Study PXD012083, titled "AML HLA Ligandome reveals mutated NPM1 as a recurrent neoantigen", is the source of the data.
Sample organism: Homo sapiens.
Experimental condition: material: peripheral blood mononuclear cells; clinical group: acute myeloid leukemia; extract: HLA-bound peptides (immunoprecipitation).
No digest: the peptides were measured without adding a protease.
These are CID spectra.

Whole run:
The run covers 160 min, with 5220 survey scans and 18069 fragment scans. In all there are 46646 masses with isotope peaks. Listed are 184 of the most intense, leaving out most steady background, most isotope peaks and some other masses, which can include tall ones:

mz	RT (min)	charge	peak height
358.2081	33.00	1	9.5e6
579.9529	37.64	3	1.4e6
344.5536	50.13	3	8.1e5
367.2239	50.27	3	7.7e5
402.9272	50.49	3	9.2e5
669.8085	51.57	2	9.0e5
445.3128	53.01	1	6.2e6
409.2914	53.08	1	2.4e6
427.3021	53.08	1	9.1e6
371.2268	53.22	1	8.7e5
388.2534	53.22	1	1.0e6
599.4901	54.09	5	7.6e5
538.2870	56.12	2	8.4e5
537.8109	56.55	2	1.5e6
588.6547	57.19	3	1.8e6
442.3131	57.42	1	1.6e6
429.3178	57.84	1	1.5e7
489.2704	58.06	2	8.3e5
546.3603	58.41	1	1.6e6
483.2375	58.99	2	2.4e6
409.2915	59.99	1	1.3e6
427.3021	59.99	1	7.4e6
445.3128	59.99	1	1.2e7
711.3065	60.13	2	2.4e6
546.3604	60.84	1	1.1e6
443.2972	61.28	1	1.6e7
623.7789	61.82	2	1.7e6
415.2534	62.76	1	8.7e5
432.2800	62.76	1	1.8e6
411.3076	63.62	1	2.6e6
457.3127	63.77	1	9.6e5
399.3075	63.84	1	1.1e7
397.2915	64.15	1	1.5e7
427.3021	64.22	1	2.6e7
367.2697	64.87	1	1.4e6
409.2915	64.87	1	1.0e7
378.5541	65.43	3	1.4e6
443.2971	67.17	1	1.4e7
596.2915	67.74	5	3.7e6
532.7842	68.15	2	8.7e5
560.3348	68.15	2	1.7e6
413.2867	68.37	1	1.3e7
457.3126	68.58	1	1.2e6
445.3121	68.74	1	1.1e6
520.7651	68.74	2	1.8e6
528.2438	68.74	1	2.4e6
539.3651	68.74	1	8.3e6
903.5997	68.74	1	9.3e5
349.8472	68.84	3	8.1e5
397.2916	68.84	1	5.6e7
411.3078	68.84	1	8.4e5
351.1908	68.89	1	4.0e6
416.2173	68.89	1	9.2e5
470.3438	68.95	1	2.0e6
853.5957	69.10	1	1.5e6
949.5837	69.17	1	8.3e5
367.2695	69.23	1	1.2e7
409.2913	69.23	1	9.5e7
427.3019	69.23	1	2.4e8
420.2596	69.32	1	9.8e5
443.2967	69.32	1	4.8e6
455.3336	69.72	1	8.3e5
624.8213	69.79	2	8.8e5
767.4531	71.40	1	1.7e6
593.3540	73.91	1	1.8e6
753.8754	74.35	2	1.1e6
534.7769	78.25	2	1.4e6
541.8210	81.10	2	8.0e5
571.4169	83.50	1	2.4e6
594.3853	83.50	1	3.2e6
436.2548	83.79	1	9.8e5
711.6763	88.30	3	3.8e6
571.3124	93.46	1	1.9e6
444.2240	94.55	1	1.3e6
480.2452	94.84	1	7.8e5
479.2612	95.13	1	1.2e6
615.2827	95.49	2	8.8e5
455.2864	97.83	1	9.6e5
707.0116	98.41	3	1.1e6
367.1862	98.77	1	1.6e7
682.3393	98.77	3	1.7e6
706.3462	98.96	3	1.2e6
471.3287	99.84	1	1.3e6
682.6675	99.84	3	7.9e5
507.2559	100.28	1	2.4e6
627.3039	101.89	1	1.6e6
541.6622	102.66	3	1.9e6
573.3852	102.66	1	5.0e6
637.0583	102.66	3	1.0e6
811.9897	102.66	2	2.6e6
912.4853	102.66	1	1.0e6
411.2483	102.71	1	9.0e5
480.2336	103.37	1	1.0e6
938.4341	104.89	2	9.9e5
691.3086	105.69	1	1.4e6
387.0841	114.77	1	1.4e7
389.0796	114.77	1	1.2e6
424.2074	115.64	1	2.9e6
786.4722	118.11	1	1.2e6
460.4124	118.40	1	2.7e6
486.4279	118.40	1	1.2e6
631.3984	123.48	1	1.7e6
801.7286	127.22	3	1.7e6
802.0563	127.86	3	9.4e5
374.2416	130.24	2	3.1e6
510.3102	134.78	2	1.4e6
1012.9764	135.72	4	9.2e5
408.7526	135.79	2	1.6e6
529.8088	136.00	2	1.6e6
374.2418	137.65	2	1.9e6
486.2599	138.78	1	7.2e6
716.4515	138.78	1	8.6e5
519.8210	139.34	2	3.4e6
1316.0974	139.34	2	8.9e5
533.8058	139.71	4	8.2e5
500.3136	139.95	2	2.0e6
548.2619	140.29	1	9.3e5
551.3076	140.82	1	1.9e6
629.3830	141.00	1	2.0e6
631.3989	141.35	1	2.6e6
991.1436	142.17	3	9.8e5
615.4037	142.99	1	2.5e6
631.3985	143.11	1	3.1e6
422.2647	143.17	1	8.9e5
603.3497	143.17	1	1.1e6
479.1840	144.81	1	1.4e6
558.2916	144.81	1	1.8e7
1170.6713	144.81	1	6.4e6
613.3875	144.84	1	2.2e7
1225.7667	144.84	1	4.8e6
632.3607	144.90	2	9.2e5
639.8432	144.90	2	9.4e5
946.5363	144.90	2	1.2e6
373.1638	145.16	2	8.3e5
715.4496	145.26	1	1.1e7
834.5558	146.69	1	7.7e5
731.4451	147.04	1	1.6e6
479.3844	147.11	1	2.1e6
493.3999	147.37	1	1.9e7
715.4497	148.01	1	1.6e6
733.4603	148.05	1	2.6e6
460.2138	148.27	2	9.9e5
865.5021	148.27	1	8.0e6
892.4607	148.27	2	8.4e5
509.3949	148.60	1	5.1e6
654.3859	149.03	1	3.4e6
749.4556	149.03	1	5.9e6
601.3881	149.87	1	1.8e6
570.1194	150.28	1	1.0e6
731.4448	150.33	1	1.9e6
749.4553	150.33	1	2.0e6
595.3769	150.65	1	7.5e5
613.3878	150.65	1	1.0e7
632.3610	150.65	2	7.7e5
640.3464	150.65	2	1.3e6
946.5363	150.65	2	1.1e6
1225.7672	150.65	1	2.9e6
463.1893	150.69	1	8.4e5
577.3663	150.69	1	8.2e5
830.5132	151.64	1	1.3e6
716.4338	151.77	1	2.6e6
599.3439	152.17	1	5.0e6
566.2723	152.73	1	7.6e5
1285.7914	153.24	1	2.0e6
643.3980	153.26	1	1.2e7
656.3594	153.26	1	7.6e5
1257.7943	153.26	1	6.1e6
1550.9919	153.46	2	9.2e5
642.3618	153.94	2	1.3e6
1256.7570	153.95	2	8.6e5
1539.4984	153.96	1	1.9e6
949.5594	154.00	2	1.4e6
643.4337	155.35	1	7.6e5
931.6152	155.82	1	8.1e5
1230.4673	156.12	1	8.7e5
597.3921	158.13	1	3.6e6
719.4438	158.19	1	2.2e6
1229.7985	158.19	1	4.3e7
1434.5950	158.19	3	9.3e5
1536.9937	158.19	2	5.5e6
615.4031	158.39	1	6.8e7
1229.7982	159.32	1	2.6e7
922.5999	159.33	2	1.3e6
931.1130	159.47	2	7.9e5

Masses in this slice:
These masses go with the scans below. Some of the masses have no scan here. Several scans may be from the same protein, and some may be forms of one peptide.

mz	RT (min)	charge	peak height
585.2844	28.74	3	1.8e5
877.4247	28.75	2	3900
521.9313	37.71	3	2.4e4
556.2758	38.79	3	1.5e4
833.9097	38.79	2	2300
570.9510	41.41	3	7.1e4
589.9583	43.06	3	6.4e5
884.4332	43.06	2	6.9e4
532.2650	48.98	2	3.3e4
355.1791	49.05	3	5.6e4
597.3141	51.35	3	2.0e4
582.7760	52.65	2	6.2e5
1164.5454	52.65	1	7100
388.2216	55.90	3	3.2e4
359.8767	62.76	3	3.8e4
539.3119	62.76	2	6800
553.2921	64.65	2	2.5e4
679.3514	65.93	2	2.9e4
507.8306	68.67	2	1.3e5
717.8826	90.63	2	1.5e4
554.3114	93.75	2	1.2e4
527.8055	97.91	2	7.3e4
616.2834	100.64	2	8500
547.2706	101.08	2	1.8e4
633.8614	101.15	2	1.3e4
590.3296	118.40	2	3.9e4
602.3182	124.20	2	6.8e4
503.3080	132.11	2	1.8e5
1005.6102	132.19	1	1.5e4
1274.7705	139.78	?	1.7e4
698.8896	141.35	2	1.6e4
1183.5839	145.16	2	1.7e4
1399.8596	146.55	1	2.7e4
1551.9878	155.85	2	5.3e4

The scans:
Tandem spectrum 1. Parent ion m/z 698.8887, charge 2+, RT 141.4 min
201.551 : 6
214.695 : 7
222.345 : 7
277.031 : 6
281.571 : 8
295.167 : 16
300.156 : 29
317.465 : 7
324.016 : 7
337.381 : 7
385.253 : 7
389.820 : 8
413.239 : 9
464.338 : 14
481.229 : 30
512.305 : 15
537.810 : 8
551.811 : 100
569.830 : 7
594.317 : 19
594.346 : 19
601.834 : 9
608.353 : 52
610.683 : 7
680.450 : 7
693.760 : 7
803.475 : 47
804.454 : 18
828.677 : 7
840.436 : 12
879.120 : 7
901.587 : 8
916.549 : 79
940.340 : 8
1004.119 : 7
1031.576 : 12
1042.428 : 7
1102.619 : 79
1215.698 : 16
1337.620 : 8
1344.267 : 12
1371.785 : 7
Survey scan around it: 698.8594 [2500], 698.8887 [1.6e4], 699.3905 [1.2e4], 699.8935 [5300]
Putative peptide: VTDKLFVIDALY
Match confidence: firm
Explained peaks:
295.167: y2
300.156: internal IDA
413.239: internal IDAL
481.229: y4
551.811: b10(2+)
594.317: y5
608.353: b11(2+)
916.549: b8
1031.576: b9
1102.619: b10
1215.698: b11

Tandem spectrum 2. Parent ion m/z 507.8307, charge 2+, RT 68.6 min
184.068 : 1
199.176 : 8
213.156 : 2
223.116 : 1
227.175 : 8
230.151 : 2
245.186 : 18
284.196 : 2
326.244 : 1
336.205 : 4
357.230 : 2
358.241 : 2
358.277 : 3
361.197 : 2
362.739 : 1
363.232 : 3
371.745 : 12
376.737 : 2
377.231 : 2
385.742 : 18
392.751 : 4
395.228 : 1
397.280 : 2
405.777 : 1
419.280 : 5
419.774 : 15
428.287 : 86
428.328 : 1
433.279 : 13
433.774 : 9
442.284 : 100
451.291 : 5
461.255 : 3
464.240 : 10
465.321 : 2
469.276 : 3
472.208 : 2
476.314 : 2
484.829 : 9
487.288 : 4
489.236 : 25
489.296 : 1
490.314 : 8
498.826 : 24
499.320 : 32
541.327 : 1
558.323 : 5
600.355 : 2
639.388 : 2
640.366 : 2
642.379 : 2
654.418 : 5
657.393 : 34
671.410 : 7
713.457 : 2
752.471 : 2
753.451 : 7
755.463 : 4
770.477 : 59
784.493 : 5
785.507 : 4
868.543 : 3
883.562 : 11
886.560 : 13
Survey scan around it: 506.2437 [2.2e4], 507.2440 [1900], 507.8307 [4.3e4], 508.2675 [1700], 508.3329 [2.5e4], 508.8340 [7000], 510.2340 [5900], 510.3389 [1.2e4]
Putative peptide: KTKEAVLLL
Match confidence: firm
Explained peaks:
227.175: y2-H2O
230.151: b2
245.186: y2
284.196: internal AVL
326.244: internal VLL
358.241: b3
376.737: b7-H2O(2+)
377.231: b7-NH3(2+)
385.742: b7(2+)
397.280: internal AVLL
433.279: b8-H2O(2+)
433.774: b8-NH3(2+)
442.284: b8(2+)
469.276: b4-H2O
487.288: b4
498.826: prec-H2O(2+)
499.320: prec-NH3(2+)
558.323: b5
639.388: b6-H2O
640.366: b6-NH3
657.393: b6
752.471: b7-H2O
753.451: b7-NH3
770.477: b7
785.507: y7
868.543: y8-H2O
883.562: b8
886.560: y8

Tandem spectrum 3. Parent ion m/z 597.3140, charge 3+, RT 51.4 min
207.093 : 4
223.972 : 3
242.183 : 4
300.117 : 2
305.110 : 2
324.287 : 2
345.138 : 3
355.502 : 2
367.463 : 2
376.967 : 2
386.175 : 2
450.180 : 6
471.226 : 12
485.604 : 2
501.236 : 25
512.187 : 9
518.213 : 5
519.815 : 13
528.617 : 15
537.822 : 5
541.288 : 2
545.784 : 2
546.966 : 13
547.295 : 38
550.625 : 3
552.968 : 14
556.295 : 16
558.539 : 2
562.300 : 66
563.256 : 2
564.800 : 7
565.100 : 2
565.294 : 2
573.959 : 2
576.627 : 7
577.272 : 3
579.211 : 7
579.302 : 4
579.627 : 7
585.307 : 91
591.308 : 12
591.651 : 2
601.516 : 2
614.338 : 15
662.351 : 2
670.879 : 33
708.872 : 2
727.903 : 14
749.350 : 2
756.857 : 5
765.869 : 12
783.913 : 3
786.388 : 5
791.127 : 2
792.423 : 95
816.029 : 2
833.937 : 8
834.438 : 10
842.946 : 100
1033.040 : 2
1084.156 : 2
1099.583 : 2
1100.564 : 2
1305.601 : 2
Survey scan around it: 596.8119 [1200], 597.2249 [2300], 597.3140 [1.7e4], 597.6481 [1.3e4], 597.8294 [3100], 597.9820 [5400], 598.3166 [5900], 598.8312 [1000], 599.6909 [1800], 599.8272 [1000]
Putative peptide: IKTVETRDGQVINETS
Match confidence: good
Explained peaks:
242.183: b2
345.138: internal NET
450.180: y4
556.295: b10-NH3(2+)
563.256: y5
564.800: b10(2+)
591.308: prec-H2O(3+)
614.338: b11(2+)
670.879: b12(2+)
727.903: b13(2+)
765.869: y14-H2O(2+)
783.913: b14-NH3(2+)
792.423: b14(2+)
833.937: b15-H2O(2+)
834.438: b15-NH3(2+)
842.946: b15(2+)

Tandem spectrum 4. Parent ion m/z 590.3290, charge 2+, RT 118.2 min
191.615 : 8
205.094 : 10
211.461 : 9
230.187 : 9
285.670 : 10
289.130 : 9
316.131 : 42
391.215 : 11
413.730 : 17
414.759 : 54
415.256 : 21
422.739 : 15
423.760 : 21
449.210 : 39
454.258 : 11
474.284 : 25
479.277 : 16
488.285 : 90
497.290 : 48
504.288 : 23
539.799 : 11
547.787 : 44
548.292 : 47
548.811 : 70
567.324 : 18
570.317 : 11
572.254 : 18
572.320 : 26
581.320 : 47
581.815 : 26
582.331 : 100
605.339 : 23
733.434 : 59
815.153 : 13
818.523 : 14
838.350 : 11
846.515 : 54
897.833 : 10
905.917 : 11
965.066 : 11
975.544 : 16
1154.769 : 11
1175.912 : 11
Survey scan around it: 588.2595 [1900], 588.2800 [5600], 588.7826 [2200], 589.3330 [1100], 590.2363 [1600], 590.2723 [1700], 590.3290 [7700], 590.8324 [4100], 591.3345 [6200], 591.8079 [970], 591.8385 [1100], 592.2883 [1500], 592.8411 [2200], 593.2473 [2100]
Putative peptide: RSFLTKLEW
Match confidence: firm
Explained peaks:
205.094: y1
316.131: y2-H2O
391.215: b3
414.759: b7-H2O(2+)
415.256: b7-NH3(2+)
423.760: b7(2+)
479.277: b8-H2O(2+)
488.285: b8(2+)
504.288: b4
581.320: prec-H2O(2+)
581.815: prec-NH3(2+)
605.339: b5
733.434: b6
818.523: a7
846.515: b7
975.544: b8

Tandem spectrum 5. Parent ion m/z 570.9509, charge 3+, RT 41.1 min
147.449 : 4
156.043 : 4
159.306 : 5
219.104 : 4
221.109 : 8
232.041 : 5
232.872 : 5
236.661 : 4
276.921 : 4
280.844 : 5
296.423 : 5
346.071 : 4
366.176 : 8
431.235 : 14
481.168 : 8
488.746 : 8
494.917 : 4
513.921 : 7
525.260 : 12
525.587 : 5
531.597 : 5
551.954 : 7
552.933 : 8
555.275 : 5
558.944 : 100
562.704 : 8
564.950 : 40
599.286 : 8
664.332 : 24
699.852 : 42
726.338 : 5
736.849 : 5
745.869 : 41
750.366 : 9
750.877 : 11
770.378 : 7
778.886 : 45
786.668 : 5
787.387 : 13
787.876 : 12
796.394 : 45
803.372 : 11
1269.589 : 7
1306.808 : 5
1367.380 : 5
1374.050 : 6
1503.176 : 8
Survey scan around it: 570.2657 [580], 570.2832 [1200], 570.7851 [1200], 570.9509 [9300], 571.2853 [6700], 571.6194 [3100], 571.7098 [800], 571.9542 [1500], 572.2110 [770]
Putative peptide: GPGTASRPSSSRSYVTT
Match confidence: good
Explained peaks:
366.176: b5-H2O
564.950: prec-H2O(3+)
664.332: y12(2+)
699.852: y13(2+)
745.869: b15(2+)
770.378: y15-NH3(2+)
778.886: y15(2+)
787.387: b16-H2O(2+)
787.876: b16-NH3(2+)
796.394: b16(2+)

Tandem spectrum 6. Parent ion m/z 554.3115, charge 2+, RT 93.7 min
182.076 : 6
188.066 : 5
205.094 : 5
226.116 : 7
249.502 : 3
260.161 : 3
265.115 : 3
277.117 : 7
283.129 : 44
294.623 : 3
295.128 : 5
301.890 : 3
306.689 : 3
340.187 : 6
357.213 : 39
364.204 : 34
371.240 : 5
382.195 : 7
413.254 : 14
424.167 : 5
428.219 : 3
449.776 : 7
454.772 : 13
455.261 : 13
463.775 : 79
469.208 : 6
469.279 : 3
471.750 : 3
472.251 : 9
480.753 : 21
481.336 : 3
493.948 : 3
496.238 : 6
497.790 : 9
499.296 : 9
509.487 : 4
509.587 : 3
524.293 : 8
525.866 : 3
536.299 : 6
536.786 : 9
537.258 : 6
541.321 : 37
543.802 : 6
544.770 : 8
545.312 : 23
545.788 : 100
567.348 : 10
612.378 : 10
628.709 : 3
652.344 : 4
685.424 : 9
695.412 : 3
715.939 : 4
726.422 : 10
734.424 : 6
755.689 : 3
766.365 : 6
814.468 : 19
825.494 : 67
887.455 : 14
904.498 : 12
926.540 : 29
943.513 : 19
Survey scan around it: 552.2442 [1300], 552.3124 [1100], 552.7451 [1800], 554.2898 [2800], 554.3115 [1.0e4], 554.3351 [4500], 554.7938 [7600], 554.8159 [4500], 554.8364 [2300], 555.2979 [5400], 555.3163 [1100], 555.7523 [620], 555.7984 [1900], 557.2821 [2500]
Putative peptide: RTIQLNVTY
Match confidence: firm
Explained peaks:
265.115: y2-H2O
283.129: y2
306.689: b5(2+)
371.240: b3
382.195: y3
413.254: b7(2+)
454.772: b8-H2O(2+)
455.261: b8-NH3(2+)
463.775: b8(2+)
469.279: internal IQLN
496.238: y4
499.296: b4
545.312: prec-H2O(2+)
545.788: prec-NH3(2+)
612.378: b5
726.422: b6
825.494: b7
926.540: b8

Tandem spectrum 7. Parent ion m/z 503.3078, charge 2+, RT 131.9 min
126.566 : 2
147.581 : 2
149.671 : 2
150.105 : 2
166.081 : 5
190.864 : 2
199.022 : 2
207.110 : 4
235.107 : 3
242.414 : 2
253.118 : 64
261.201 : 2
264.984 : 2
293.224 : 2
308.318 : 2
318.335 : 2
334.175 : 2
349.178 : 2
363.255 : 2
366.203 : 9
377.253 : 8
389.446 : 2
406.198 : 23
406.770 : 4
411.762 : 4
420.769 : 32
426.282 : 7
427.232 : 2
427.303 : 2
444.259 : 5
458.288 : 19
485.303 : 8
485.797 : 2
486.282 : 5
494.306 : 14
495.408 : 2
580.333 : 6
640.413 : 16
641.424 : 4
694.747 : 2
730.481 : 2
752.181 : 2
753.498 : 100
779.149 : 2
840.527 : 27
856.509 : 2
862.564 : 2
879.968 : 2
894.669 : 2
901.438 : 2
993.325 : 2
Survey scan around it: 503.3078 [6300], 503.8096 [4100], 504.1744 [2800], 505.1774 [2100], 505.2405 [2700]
Putative peptide: GRIVTLISF
Match confidence: firm
Explained peaks:
235.107: y2-H2O
253.118: y2
366.203: y3
377.253: b7(2+)
411.762: b8-H2O(2+)
420.769: b8(2+)
426.282: b4
494.306: prec-H2O(2+)
580.333: y5
640.413: b6
753.498: b7
840.527: b8

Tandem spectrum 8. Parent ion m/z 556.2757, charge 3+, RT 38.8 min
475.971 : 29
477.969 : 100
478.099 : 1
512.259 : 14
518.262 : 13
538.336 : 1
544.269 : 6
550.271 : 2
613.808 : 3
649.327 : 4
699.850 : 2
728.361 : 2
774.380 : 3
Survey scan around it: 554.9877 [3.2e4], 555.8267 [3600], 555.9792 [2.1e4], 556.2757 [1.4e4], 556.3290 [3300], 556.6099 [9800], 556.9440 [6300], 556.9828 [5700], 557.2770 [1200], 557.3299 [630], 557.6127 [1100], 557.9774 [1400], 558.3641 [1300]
Putative peptide: GGPGTASRPSSSRSYVT
Match confidence: good
Explained peaks:
518.262: y15(3+)
550.271: prec-H2O(3+)
613.808: y11(2+)
649.327: y12(2+)
699.850: y13(2+)
728.361: y14(2+)
774.380: b16(2+)

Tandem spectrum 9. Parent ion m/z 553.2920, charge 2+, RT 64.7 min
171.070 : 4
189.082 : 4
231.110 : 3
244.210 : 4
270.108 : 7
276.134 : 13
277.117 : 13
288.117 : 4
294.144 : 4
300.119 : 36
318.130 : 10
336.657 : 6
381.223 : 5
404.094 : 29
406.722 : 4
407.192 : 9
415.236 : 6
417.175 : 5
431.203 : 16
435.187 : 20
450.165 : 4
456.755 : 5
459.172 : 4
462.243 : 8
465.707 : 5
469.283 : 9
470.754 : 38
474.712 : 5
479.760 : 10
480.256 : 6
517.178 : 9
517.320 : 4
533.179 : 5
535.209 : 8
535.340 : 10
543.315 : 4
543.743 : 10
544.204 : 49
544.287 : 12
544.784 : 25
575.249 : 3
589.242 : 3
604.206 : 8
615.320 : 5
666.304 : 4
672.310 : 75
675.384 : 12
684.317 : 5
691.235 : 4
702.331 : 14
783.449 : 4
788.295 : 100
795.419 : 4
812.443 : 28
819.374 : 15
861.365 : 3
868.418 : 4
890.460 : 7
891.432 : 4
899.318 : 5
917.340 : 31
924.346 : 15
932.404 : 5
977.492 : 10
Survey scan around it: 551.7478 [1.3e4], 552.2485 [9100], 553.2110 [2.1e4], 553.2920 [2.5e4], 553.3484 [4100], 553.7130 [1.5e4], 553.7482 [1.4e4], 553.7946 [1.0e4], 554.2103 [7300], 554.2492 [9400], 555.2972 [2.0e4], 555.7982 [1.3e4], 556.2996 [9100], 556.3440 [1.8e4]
Putative peptide: KSFQAIHQF
Match confidence: firm
Explained peaks:
276.134: y2-H2O
277.117: y2-NH3
294.144: y2
406.722: b7(2+)
431.203: y3
462.243: b8-NH3(2+)
470.754: b8(2+)
544.287: y4
544.784: prec-NH3(2+)
615.320: y5
675.384: b6
795.419: b7-NH3
812.443: b7
890.460: y7
977.492: y8
Likely also present: ASEFPGAQHY/2 at m/z 553.75, with b3 288.117, b4 435.187, y6 672.310, y7 819.374

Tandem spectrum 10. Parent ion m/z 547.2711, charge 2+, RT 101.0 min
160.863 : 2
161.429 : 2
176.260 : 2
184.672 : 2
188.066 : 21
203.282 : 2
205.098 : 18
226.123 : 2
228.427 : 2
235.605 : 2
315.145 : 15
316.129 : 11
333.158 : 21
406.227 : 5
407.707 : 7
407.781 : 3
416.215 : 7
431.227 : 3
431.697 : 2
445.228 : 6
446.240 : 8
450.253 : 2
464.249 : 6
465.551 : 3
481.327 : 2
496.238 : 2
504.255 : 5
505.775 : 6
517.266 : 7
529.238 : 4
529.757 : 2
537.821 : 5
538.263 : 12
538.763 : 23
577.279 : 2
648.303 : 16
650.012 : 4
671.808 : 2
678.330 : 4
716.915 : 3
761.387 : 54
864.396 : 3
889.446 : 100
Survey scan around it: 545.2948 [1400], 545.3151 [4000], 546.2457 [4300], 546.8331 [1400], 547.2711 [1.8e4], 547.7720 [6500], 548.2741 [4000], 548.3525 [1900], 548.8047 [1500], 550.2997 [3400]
Putative peptide: KTGETMIQW
Match confidence: firm
Explained peaks:
205.098: y1
315.145: y2-H2O
316.129: y2-NH3
333.158: y2
416.215: b4
445.228: b8(2+)
446.240: y3
517.266: b5
538.263: prec-H2O(2+)
538.763: prec-NH3(2+)
577.279: y4
648.303: b6
678.330: y5
761.387: b7
864.396: y7
889.446: b8

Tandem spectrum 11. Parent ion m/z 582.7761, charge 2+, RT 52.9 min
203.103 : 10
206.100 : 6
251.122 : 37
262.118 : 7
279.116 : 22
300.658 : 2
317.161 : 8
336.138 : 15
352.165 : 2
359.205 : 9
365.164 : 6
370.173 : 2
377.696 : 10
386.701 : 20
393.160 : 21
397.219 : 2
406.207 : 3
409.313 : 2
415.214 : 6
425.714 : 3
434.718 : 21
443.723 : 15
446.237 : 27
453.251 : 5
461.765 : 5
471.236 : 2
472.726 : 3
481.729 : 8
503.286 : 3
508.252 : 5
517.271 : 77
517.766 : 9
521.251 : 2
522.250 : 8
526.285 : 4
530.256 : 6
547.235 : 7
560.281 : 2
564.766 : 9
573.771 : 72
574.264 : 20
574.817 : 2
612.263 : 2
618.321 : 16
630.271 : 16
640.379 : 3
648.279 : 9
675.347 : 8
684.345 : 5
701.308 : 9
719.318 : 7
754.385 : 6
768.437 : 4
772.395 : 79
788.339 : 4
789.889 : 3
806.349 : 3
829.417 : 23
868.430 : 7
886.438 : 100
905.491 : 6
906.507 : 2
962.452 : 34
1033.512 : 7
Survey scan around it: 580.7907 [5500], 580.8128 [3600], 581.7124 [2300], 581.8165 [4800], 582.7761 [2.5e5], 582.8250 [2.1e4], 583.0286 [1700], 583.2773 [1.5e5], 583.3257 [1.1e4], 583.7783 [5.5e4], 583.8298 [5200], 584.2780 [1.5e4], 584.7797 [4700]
Putative peptide: MFGGPGTASRPS
Match confidence: firm
Explained peaks:
203.103: y2
251.122: a2
262.118: internal FGG
279.116: b2
300.658: y6-H2O(2+)
336.138: b3
359.205: y3
365.164: a4
377.696: y8-H2O(2+)
386.701: y8(2+)
393.160: b4
406.207: y9-H2O(2+)
415.214: y9(2+)
434.718: y10-H2O(2+)
443.723: y10(2+)
446.237: y4
472.726: b10-H2O(2+)
481.729: b10(2+)
508.252: y11-H2O(2+)
517.271: y5
521.251: b11-H2O(2+)
530.256: b11(2+)
547.235: b6
573.771: prec-H2O(2+)
574.264: prec-NH3(2+)
618.321: y6
630.271: b7-H2O
648.279: b7
675.347: y7
701.308: b8-H2O
719.318: b8
754.385: y8-H2O
772.395: y8
788.339: b9-H2O
806.349: b9
829.417: y9
868.430: y10-H2O
886.438: y10
962.452: b10
1033.512: y11

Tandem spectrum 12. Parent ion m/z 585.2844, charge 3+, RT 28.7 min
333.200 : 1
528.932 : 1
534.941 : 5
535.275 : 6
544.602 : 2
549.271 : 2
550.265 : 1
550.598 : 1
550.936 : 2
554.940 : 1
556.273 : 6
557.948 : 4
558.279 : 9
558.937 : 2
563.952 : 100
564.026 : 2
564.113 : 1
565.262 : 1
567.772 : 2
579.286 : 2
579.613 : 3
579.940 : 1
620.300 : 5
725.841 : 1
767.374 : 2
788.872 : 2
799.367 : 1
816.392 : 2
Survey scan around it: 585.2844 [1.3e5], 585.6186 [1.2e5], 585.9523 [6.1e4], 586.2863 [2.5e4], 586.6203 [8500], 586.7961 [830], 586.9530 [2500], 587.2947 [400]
Putative peptide: RM[+15.9949]FGGPGTASRPSSSRS
Match confidence: good
Explained peaks:
563.952: prec-CH4SO(3+)
565.262: b5
567.772: b11(2+)
579.286: prec-H2O(3+)
579.613: prec-NH3(3+)
620.300: y6
725.841: y15(2+)
767.374: y16-CH4SO(2+)
799.367: y16(2+)
816.392: b16-NH3(2+)

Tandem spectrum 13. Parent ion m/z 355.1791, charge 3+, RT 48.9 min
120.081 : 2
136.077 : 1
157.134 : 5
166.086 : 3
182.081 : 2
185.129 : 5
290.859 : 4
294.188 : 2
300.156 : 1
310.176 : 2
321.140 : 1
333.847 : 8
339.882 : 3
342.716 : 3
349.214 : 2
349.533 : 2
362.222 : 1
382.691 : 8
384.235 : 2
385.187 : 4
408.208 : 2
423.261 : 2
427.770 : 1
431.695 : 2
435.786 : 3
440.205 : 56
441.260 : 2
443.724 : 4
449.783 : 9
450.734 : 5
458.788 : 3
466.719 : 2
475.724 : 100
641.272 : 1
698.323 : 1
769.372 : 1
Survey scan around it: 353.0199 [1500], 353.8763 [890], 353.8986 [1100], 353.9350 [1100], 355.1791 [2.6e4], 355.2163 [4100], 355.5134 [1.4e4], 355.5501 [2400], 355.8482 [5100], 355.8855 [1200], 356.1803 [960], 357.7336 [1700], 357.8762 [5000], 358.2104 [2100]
Putative peptide: IADM[+15.9949]GHLKY
Match confidence: firm
Explained peaks:
136.077: imm. Y
157.134: a2
182.081: y1
185.129: b2
300.156: b3
310.176: y2
321.140: b6(2+)
333.847: prec-CH4SO(3+)
382.691: y6(2+)
408.208: y7-CH4SO(2+)
423.261: y3
431.695: y7-NH3(2+)
440.205: y7(2+)
443.724: y8-CH4SO(2+)
466.719: y8-H2O(2+)
475.724: y8(2+)
641.272: b6

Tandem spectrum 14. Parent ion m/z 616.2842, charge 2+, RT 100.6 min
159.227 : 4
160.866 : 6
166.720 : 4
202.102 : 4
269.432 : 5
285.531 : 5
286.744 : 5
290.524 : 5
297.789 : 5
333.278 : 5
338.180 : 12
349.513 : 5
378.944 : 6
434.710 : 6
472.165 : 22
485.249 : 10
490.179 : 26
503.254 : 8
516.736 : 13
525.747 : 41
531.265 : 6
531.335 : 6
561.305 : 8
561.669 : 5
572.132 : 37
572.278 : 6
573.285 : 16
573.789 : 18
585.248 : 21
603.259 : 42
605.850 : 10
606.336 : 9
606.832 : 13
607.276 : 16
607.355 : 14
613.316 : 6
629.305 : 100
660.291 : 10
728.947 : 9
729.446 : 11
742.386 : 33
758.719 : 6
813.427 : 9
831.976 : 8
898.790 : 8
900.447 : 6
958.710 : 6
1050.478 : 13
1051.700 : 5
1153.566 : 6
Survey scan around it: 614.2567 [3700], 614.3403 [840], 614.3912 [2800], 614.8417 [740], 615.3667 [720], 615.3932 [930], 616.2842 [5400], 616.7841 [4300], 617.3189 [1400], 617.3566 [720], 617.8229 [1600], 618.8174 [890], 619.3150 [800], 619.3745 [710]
Putative peptide: DTDSAIGSFRY
Match confidence: firm
Explained peaks:
338.180: y2
472.165: b5-H2O
485.249: y3
490.179: b5
516.736: b10-H2O(2+)
525.747: b10(2+)
572.278: y4
585.248: b6-H2O
603.259: b6
607.276: prec-H2O(2+)
629.305: y5
660.291: b7
742.386: y6
813.427: y7
900.447: y8
1050.478: b10

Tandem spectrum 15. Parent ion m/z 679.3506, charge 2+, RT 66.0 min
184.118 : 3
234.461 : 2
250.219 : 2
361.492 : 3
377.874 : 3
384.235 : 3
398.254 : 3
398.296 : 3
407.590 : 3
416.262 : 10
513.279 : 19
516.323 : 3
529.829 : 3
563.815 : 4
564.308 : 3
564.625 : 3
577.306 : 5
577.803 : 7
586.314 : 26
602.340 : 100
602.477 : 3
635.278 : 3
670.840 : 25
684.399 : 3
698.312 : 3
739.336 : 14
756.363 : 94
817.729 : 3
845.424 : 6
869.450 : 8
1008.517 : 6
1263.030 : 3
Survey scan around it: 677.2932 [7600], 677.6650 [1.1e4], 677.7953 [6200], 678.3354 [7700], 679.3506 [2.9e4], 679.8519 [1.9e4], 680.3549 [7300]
Putative peptide: RVQEQDLRQW
Match confidence: good
Explained peaks:
384.235: b3
398.254: internal LRQ
513.279: b4
577.306: b9(2+)
577.803: b9(2+) M+1
602.340: y4
670.840: prec-NH3(2+)
739.336: b6-NH3
756.363: b6
845.424: y6
869.450: b7
1008.517: b8-NH3

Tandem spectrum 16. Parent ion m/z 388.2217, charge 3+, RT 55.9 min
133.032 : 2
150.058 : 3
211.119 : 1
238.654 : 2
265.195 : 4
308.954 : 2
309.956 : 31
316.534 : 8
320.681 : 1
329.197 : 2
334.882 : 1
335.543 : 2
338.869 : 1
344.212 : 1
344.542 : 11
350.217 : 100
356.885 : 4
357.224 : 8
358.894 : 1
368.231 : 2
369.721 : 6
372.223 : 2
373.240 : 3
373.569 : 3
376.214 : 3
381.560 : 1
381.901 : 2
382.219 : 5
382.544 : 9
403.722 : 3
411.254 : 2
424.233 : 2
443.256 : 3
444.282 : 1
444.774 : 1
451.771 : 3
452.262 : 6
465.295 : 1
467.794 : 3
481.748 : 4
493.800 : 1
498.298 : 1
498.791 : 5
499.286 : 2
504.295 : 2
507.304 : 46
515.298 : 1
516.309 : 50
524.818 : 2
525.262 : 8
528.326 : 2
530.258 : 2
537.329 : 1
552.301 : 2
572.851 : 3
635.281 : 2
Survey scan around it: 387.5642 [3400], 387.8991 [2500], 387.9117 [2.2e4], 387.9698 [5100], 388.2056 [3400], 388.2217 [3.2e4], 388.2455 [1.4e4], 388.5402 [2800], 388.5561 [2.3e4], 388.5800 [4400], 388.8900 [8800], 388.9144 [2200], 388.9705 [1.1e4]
Putative peptide: RSLPQRFKM
Match confidence: firm
Explained peaks:
150.058: y1
357.224: b3
369.721: b6(2+)
382.219: prec-H2O(3+)
382.544: prec-NH3(3+)
403.722: y6(2+)
443.256: b7(2+)
498.298: b8-H2O(2+)
498.791: b8-NH3(2+)
507.304: b8(2+)

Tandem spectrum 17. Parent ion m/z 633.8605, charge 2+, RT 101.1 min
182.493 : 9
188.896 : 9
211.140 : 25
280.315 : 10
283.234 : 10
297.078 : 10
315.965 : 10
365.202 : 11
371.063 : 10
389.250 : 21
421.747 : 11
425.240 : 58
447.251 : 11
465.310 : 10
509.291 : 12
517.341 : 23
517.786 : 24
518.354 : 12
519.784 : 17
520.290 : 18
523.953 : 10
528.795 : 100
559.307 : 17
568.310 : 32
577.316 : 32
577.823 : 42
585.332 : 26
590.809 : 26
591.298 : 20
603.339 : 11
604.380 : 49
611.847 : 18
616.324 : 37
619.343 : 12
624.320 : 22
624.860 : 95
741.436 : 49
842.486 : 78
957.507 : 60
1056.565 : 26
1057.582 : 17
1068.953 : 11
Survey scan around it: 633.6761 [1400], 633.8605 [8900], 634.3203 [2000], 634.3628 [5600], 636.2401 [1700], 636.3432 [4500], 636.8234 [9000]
Putative peptide: PLVDTHSKRTL
Match confidence: firm
Explained peaks:
211.140: b2
389.250: y3
421.747: y7(2+)
425.240: b4
509.291: internal HSKR
517.341: y4
517.786: b9(2+)
519.784: y9-H2O(2+)
520.290: y9-NH3(2+)
528.795: y9(2+)
559.307: b10-H2O(2+)
568.310: b10(2+)
585.332: y10(2+)
604.380: y5
624.860: prec-H2O(2+)
741.436: y6
842.486: y7
957.507: y8
1056.565: y9

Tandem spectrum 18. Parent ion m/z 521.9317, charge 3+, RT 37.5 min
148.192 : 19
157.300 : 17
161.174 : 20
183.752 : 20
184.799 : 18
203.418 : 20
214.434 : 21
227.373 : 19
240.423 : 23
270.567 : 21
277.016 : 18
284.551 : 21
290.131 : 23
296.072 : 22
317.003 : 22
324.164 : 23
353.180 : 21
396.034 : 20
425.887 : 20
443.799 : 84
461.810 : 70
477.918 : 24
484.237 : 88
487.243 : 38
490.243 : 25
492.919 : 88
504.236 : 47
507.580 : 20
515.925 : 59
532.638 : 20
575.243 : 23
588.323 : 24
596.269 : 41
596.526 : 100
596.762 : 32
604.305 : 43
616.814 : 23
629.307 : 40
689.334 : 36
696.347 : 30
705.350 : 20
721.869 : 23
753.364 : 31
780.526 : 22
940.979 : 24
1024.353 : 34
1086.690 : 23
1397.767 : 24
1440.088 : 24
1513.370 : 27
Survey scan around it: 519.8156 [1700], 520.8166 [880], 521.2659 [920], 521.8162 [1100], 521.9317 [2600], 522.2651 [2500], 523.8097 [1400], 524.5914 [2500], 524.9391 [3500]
Putative peptide: RRMFGGPGTASRPSS
Match confidence: good
Explained peaks:
290.131: y3
353.180: b6(2+)
487.243: y11(2+)
515.925: prec-H2O(3+)
604.305: y6
629.307: b12-NH3(2+)
705.350: b6

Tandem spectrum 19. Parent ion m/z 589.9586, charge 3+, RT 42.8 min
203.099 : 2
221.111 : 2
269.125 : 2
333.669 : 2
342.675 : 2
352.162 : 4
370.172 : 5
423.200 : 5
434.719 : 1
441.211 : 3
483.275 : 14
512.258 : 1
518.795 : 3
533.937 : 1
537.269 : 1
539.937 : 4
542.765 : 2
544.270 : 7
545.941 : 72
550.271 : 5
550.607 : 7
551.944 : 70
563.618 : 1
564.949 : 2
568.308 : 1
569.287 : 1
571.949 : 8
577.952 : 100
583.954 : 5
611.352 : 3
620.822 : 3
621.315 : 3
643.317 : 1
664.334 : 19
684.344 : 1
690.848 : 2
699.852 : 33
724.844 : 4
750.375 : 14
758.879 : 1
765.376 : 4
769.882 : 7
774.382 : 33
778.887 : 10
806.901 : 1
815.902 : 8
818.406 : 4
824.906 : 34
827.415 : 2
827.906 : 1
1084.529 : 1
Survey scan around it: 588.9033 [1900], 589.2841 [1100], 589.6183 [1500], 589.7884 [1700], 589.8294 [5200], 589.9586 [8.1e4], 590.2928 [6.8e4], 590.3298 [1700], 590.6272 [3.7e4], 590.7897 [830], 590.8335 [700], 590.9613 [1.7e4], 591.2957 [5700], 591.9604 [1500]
Against scan 5, the neutral mass is about 57.02 Da heavier. Recurring here: scan 5's y12(2+), y13(2+) and y15(2+). Moved by the same mass, divided by the ion's charge: scan 5's b15(2+) to 774.382 (b16(2+) here), b16(2+) to 824.906 (b17(2+) here).
Putative peptide: GGPGTASRPSSSRSYVTT
Match confidence: firm
Explained peaks:
203.099: y2-H2O
221.111: y2
269.125: b4
333.669: b8-H2O(2+)
342.675: b8(2+)
352.162: b5-H2O
370.172: b5
423.200: b6-H2O
434.719: b10(2+)
441.211: b6
542.765: y10(2+)
551.944: y16(3+)
583.954: prec-H2O(3+)
620.822: y11(2+)
643.317: b14(2+)
664.334: y12(2+)
684.344: b8
690.848: y13-H2O(2+)
699.852: y13(2+)
724.844: b15(2+)
750.375: y14(2+)
765.376: b16-H2O(2+)
769.882: y15-H2O(2+)
774.382: b16(2+)
778.887: y15(2+)
815.902: b17-H2O(2+)
818.406: y16-H2O(2+)
824.906: b17(2+)
827.415: y16(2+)
1084.529: y10

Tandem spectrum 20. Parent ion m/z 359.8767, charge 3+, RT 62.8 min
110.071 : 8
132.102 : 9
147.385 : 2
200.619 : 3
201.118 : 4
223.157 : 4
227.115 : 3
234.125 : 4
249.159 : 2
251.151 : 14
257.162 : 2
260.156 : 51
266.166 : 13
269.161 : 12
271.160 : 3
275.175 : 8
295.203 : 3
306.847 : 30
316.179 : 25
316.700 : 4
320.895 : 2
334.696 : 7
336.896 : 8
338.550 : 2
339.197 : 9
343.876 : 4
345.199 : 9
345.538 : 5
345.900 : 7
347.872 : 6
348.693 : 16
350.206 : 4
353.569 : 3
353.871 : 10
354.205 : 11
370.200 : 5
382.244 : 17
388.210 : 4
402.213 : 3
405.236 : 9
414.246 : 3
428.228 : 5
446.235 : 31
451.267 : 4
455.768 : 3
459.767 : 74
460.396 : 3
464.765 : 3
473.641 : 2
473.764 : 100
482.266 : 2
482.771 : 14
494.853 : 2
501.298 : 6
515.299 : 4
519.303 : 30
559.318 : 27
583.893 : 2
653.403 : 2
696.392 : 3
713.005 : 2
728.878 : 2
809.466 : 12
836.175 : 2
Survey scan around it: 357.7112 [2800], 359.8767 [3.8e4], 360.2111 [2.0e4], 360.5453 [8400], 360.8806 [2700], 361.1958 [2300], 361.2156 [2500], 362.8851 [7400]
Putative peptide: SRTTIHLHL
Match confidence: firm
Explained peaks:
110.071: imm. H
132.102: y1
227.115: b2-NH3
251.151: y2-H2O
260.156: y4(2+)
269.161: y2
271.160: b5-H2O(2+)
316.700: y5(2+)
348.693: b6(2+)
353.871: prec-H2O(3+)
354.205: prec-NH3(3+)
382.244: y3
388.210: internal HLH
405.236: b7(2+)
428.228: b4-H2O
446.235: b4
464.765: b8-H2O(2+)
473.764: b8(2+)
519.303: y4
559.318: b5
809.466: b7

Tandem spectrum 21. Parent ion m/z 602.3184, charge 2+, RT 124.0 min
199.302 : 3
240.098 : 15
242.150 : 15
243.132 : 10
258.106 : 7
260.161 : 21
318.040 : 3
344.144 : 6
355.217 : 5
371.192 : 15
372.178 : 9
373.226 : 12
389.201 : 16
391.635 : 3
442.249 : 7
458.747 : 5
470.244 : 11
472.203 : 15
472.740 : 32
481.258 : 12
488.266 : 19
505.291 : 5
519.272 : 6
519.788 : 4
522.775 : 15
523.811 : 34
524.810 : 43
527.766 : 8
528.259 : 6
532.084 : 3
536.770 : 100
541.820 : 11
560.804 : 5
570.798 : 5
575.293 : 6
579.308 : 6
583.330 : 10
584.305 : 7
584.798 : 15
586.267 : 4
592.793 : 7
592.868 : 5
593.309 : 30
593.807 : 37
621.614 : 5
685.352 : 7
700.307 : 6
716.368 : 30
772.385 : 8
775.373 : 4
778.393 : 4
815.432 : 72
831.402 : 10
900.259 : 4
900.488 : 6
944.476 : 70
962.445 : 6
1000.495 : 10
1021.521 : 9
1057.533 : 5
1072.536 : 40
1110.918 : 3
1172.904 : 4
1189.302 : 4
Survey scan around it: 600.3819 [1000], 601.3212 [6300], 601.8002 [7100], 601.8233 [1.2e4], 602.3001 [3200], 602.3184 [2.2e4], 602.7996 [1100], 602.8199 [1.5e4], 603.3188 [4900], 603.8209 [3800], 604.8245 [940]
Putative peptide: KLMDLDVEQL
Match confidence: firm
Explained peaks:
240.098: internal EQ-H2O
242.150: y2-H2O
243.132: y2-NH3
258.106: internal EQ
260.161: y2
344.144: internal DLD
355.217: b3-H2O
371.192: y3-H2O
372.178: y3-NH3
373.226: b3
389.201: y3
470.244: b4-H2O
472.203: internal DVEQ
472.740: b8(2+)
488.266: y4
527.766: b9-H2O(2+)
528.259: b9-NH3(2+)
536.770: b9(2+)
583.330: b5-H2O
584.305: b5-NH3
586.267: y5-NH3
593.309: prec-H2O(2+)
593.807: prec-NH3(2+)
716.368: b6
815.432: b7
831.402: y7
944.476: b8
962.445: y8
1057.533: y9-H2O
1072.536: b9

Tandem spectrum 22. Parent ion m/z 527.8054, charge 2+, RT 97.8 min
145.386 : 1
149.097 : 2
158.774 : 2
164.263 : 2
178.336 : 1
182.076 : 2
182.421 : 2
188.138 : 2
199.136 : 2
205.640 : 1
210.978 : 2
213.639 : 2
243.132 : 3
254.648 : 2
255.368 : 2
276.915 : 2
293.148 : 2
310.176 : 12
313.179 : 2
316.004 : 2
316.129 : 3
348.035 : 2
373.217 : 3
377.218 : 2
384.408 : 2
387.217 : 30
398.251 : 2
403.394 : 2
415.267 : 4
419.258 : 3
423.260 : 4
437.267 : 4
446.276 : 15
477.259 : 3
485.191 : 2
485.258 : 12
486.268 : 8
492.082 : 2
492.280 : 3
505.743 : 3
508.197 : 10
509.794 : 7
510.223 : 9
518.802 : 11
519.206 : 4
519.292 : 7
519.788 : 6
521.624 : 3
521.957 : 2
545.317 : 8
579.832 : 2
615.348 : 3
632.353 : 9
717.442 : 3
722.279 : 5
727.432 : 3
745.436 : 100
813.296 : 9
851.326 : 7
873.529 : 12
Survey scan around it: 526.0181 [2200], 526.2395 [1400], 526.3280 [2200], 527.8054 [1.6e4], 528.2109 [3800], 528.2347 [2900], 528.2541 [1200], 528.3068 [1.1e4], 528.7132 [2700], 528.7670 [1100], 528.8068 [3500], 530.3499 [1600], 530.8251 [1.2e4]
Putative peptide: GRIAFSLKY
Match confidence: firm
Explained peaks:
293.148: y2-NH3
310.176: y2
373.217: b7(2+)
398.251: b4
423.260: y3
437.267: b8(2+)
492.280: y4-H2O
518.802: prec-H2O(2+)
519.292: prec-NH3(2+)
545.317: b5
632.353: b6
717.442: a7
727.432: b7-H2O
745.436: b7
873.529: b8

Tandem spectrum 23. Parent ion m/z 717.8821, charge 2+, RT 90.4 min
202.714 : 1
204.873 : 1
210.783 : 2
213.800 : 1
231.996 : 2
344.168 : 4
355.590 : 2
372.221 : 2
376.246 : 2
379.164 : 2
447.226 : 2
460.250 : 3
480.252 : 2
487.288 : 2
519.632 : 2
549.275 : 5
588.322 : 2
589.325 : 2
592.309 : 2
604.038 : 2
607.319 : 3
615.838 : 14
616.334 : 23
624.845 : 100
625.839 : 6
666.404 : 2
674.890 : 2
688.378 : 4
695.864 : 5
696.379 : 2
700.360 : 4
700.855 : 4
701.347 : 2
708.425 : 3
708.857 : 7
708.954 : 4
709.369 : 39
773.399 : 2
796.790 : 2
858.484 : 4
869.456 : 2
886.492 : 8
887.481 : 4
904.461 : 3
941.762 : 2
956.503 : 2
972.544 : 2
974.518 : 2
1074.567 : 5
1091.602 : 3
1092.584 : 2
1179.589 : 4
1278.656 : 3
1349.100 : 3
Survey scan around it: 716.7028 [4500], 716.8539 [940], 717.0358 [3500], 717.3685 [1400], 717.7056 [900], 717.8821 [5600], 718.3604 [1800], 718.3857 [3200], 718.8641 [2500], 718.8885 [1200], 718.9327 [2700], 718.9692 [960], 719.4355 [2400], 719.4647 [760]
Putative peptide: RVFQGQGLSTRW
Match confidence: firm
Explained peaks:
344.168: y2-NH3
549.275: y4
588.322: b5
607.319: b11-NH3(2+)
615.838: b11(2+)
709.369: prec-NH3(2+)
773.399: b7
869.456: b8-NH3
886.492: b8
904.461: y8
1074.567: b10
1179.589: y10
1278.656: y11

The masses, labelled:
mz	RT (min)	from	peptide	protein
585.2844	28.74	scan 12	RM[+15.9949]FGGPGTASRPSSSRS	VIM
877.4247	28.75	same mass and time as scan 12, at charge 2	RM[+15.9949]FGGPGTASRPSSSRS	VIM
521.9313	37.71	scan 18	RRMFGGPGTASRPSS	VIM
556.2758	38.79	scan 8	GGPGTASRPSSSRSYVT	VIM
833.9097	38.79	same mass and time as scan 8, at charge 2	GGPGTASRPSSSRSYVT	VIM
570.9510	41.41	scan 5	GPGTASRPSSSRSYVTT	VIM
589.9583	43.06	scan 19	GGPGTASRPSSSRSYVTT	VIM
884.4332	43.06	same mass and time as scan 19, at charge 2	GGPGTASRPSSSRSYVTT	VIM
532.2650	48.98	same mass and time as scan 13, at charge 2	IADM[+15.9949]GHLKY	PCNA
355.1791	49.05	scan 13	IADM[+15.9949]GHLKY	PCNA
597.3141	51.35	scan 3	IKTVETRDGQVINETS	VIM
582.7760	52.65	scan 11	MFGGPGTASRPS	VIM
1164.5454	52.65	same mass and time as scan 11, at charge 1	MFGGPGTASRPS	VIM
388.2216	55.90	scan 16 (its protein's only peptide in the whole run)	RSLPQRFKM	CIAO2B (rests on one peptide)
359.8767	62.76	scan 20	SRTTIHLHL	ADGRE5
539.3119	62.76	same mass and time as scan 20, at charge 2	SRTTIHLHL	ADGRE5
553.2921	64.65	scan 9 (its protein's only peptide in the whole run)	KSFQAIHQF	CENPP (rests on one peptide)
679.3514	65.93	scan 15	RVQEQDLRQW	CHD1L
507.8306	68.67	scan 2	KTKEAVLLL	RPL4
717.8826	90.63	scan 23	RVFQGQGLSTRW	ADGRE5
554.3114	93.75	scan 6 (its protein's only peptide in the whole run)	RTIQLNVTY	CD33 (rests on one peptide)
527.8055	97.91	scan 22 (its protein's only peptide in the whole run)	GRIAFSLKY	SYTL4 (rests on one peptide)
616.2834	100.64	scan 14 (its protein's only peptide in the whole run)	DTDSAIGSFRY	STYXL2 (rests on one peptide)
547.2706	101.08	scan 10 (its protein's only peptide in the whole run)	KTGETMIQW	PPP4R2 (rests on one peptide)
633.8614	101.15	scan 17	PLVDTHSKRTL	VIM
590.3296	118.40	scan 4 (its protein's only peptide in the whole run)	RSFLTKLEW	PRPF38B (rests on one peptide)
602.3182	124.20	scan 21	KLMDLDVEQL	PCNA
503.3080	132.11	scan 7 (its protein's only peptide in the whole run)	GRIVTLISF	MCL1 (rests on one peptide)
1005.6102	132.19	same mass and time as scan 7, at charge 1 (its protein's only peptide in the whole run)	GRIVTLISF	MCL1 (rests on one peptide)
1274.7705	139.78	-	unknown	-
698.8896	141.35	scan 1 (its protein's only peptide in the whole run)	VTDKLFVIDALY	TMEM126B (rests on one peptide)
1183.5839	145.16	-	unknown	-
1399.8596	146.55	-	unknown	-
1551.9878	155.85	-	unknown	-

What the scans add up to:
- Scans 3, 5, 8, 11, 12, 17, 18 and 19: 8 peptides of Vimentin (VIM, P08670). These scans cover residues 12-33, 432-442 and 444-459 of its 466 residues.
- Scans 13 and 21: 2 peptides of Proliferating cell nuclear antigen (PCNA, P12004). These scans cover residues 117-126 and 241-249 of its 261 residues.
- Scans 20 and 23: 2 peptides of Adhesion G protein-coupled receptor E5 (ADGRE5, P48960). These scans cover residues 578-586 and 643-654 of its 835 residues.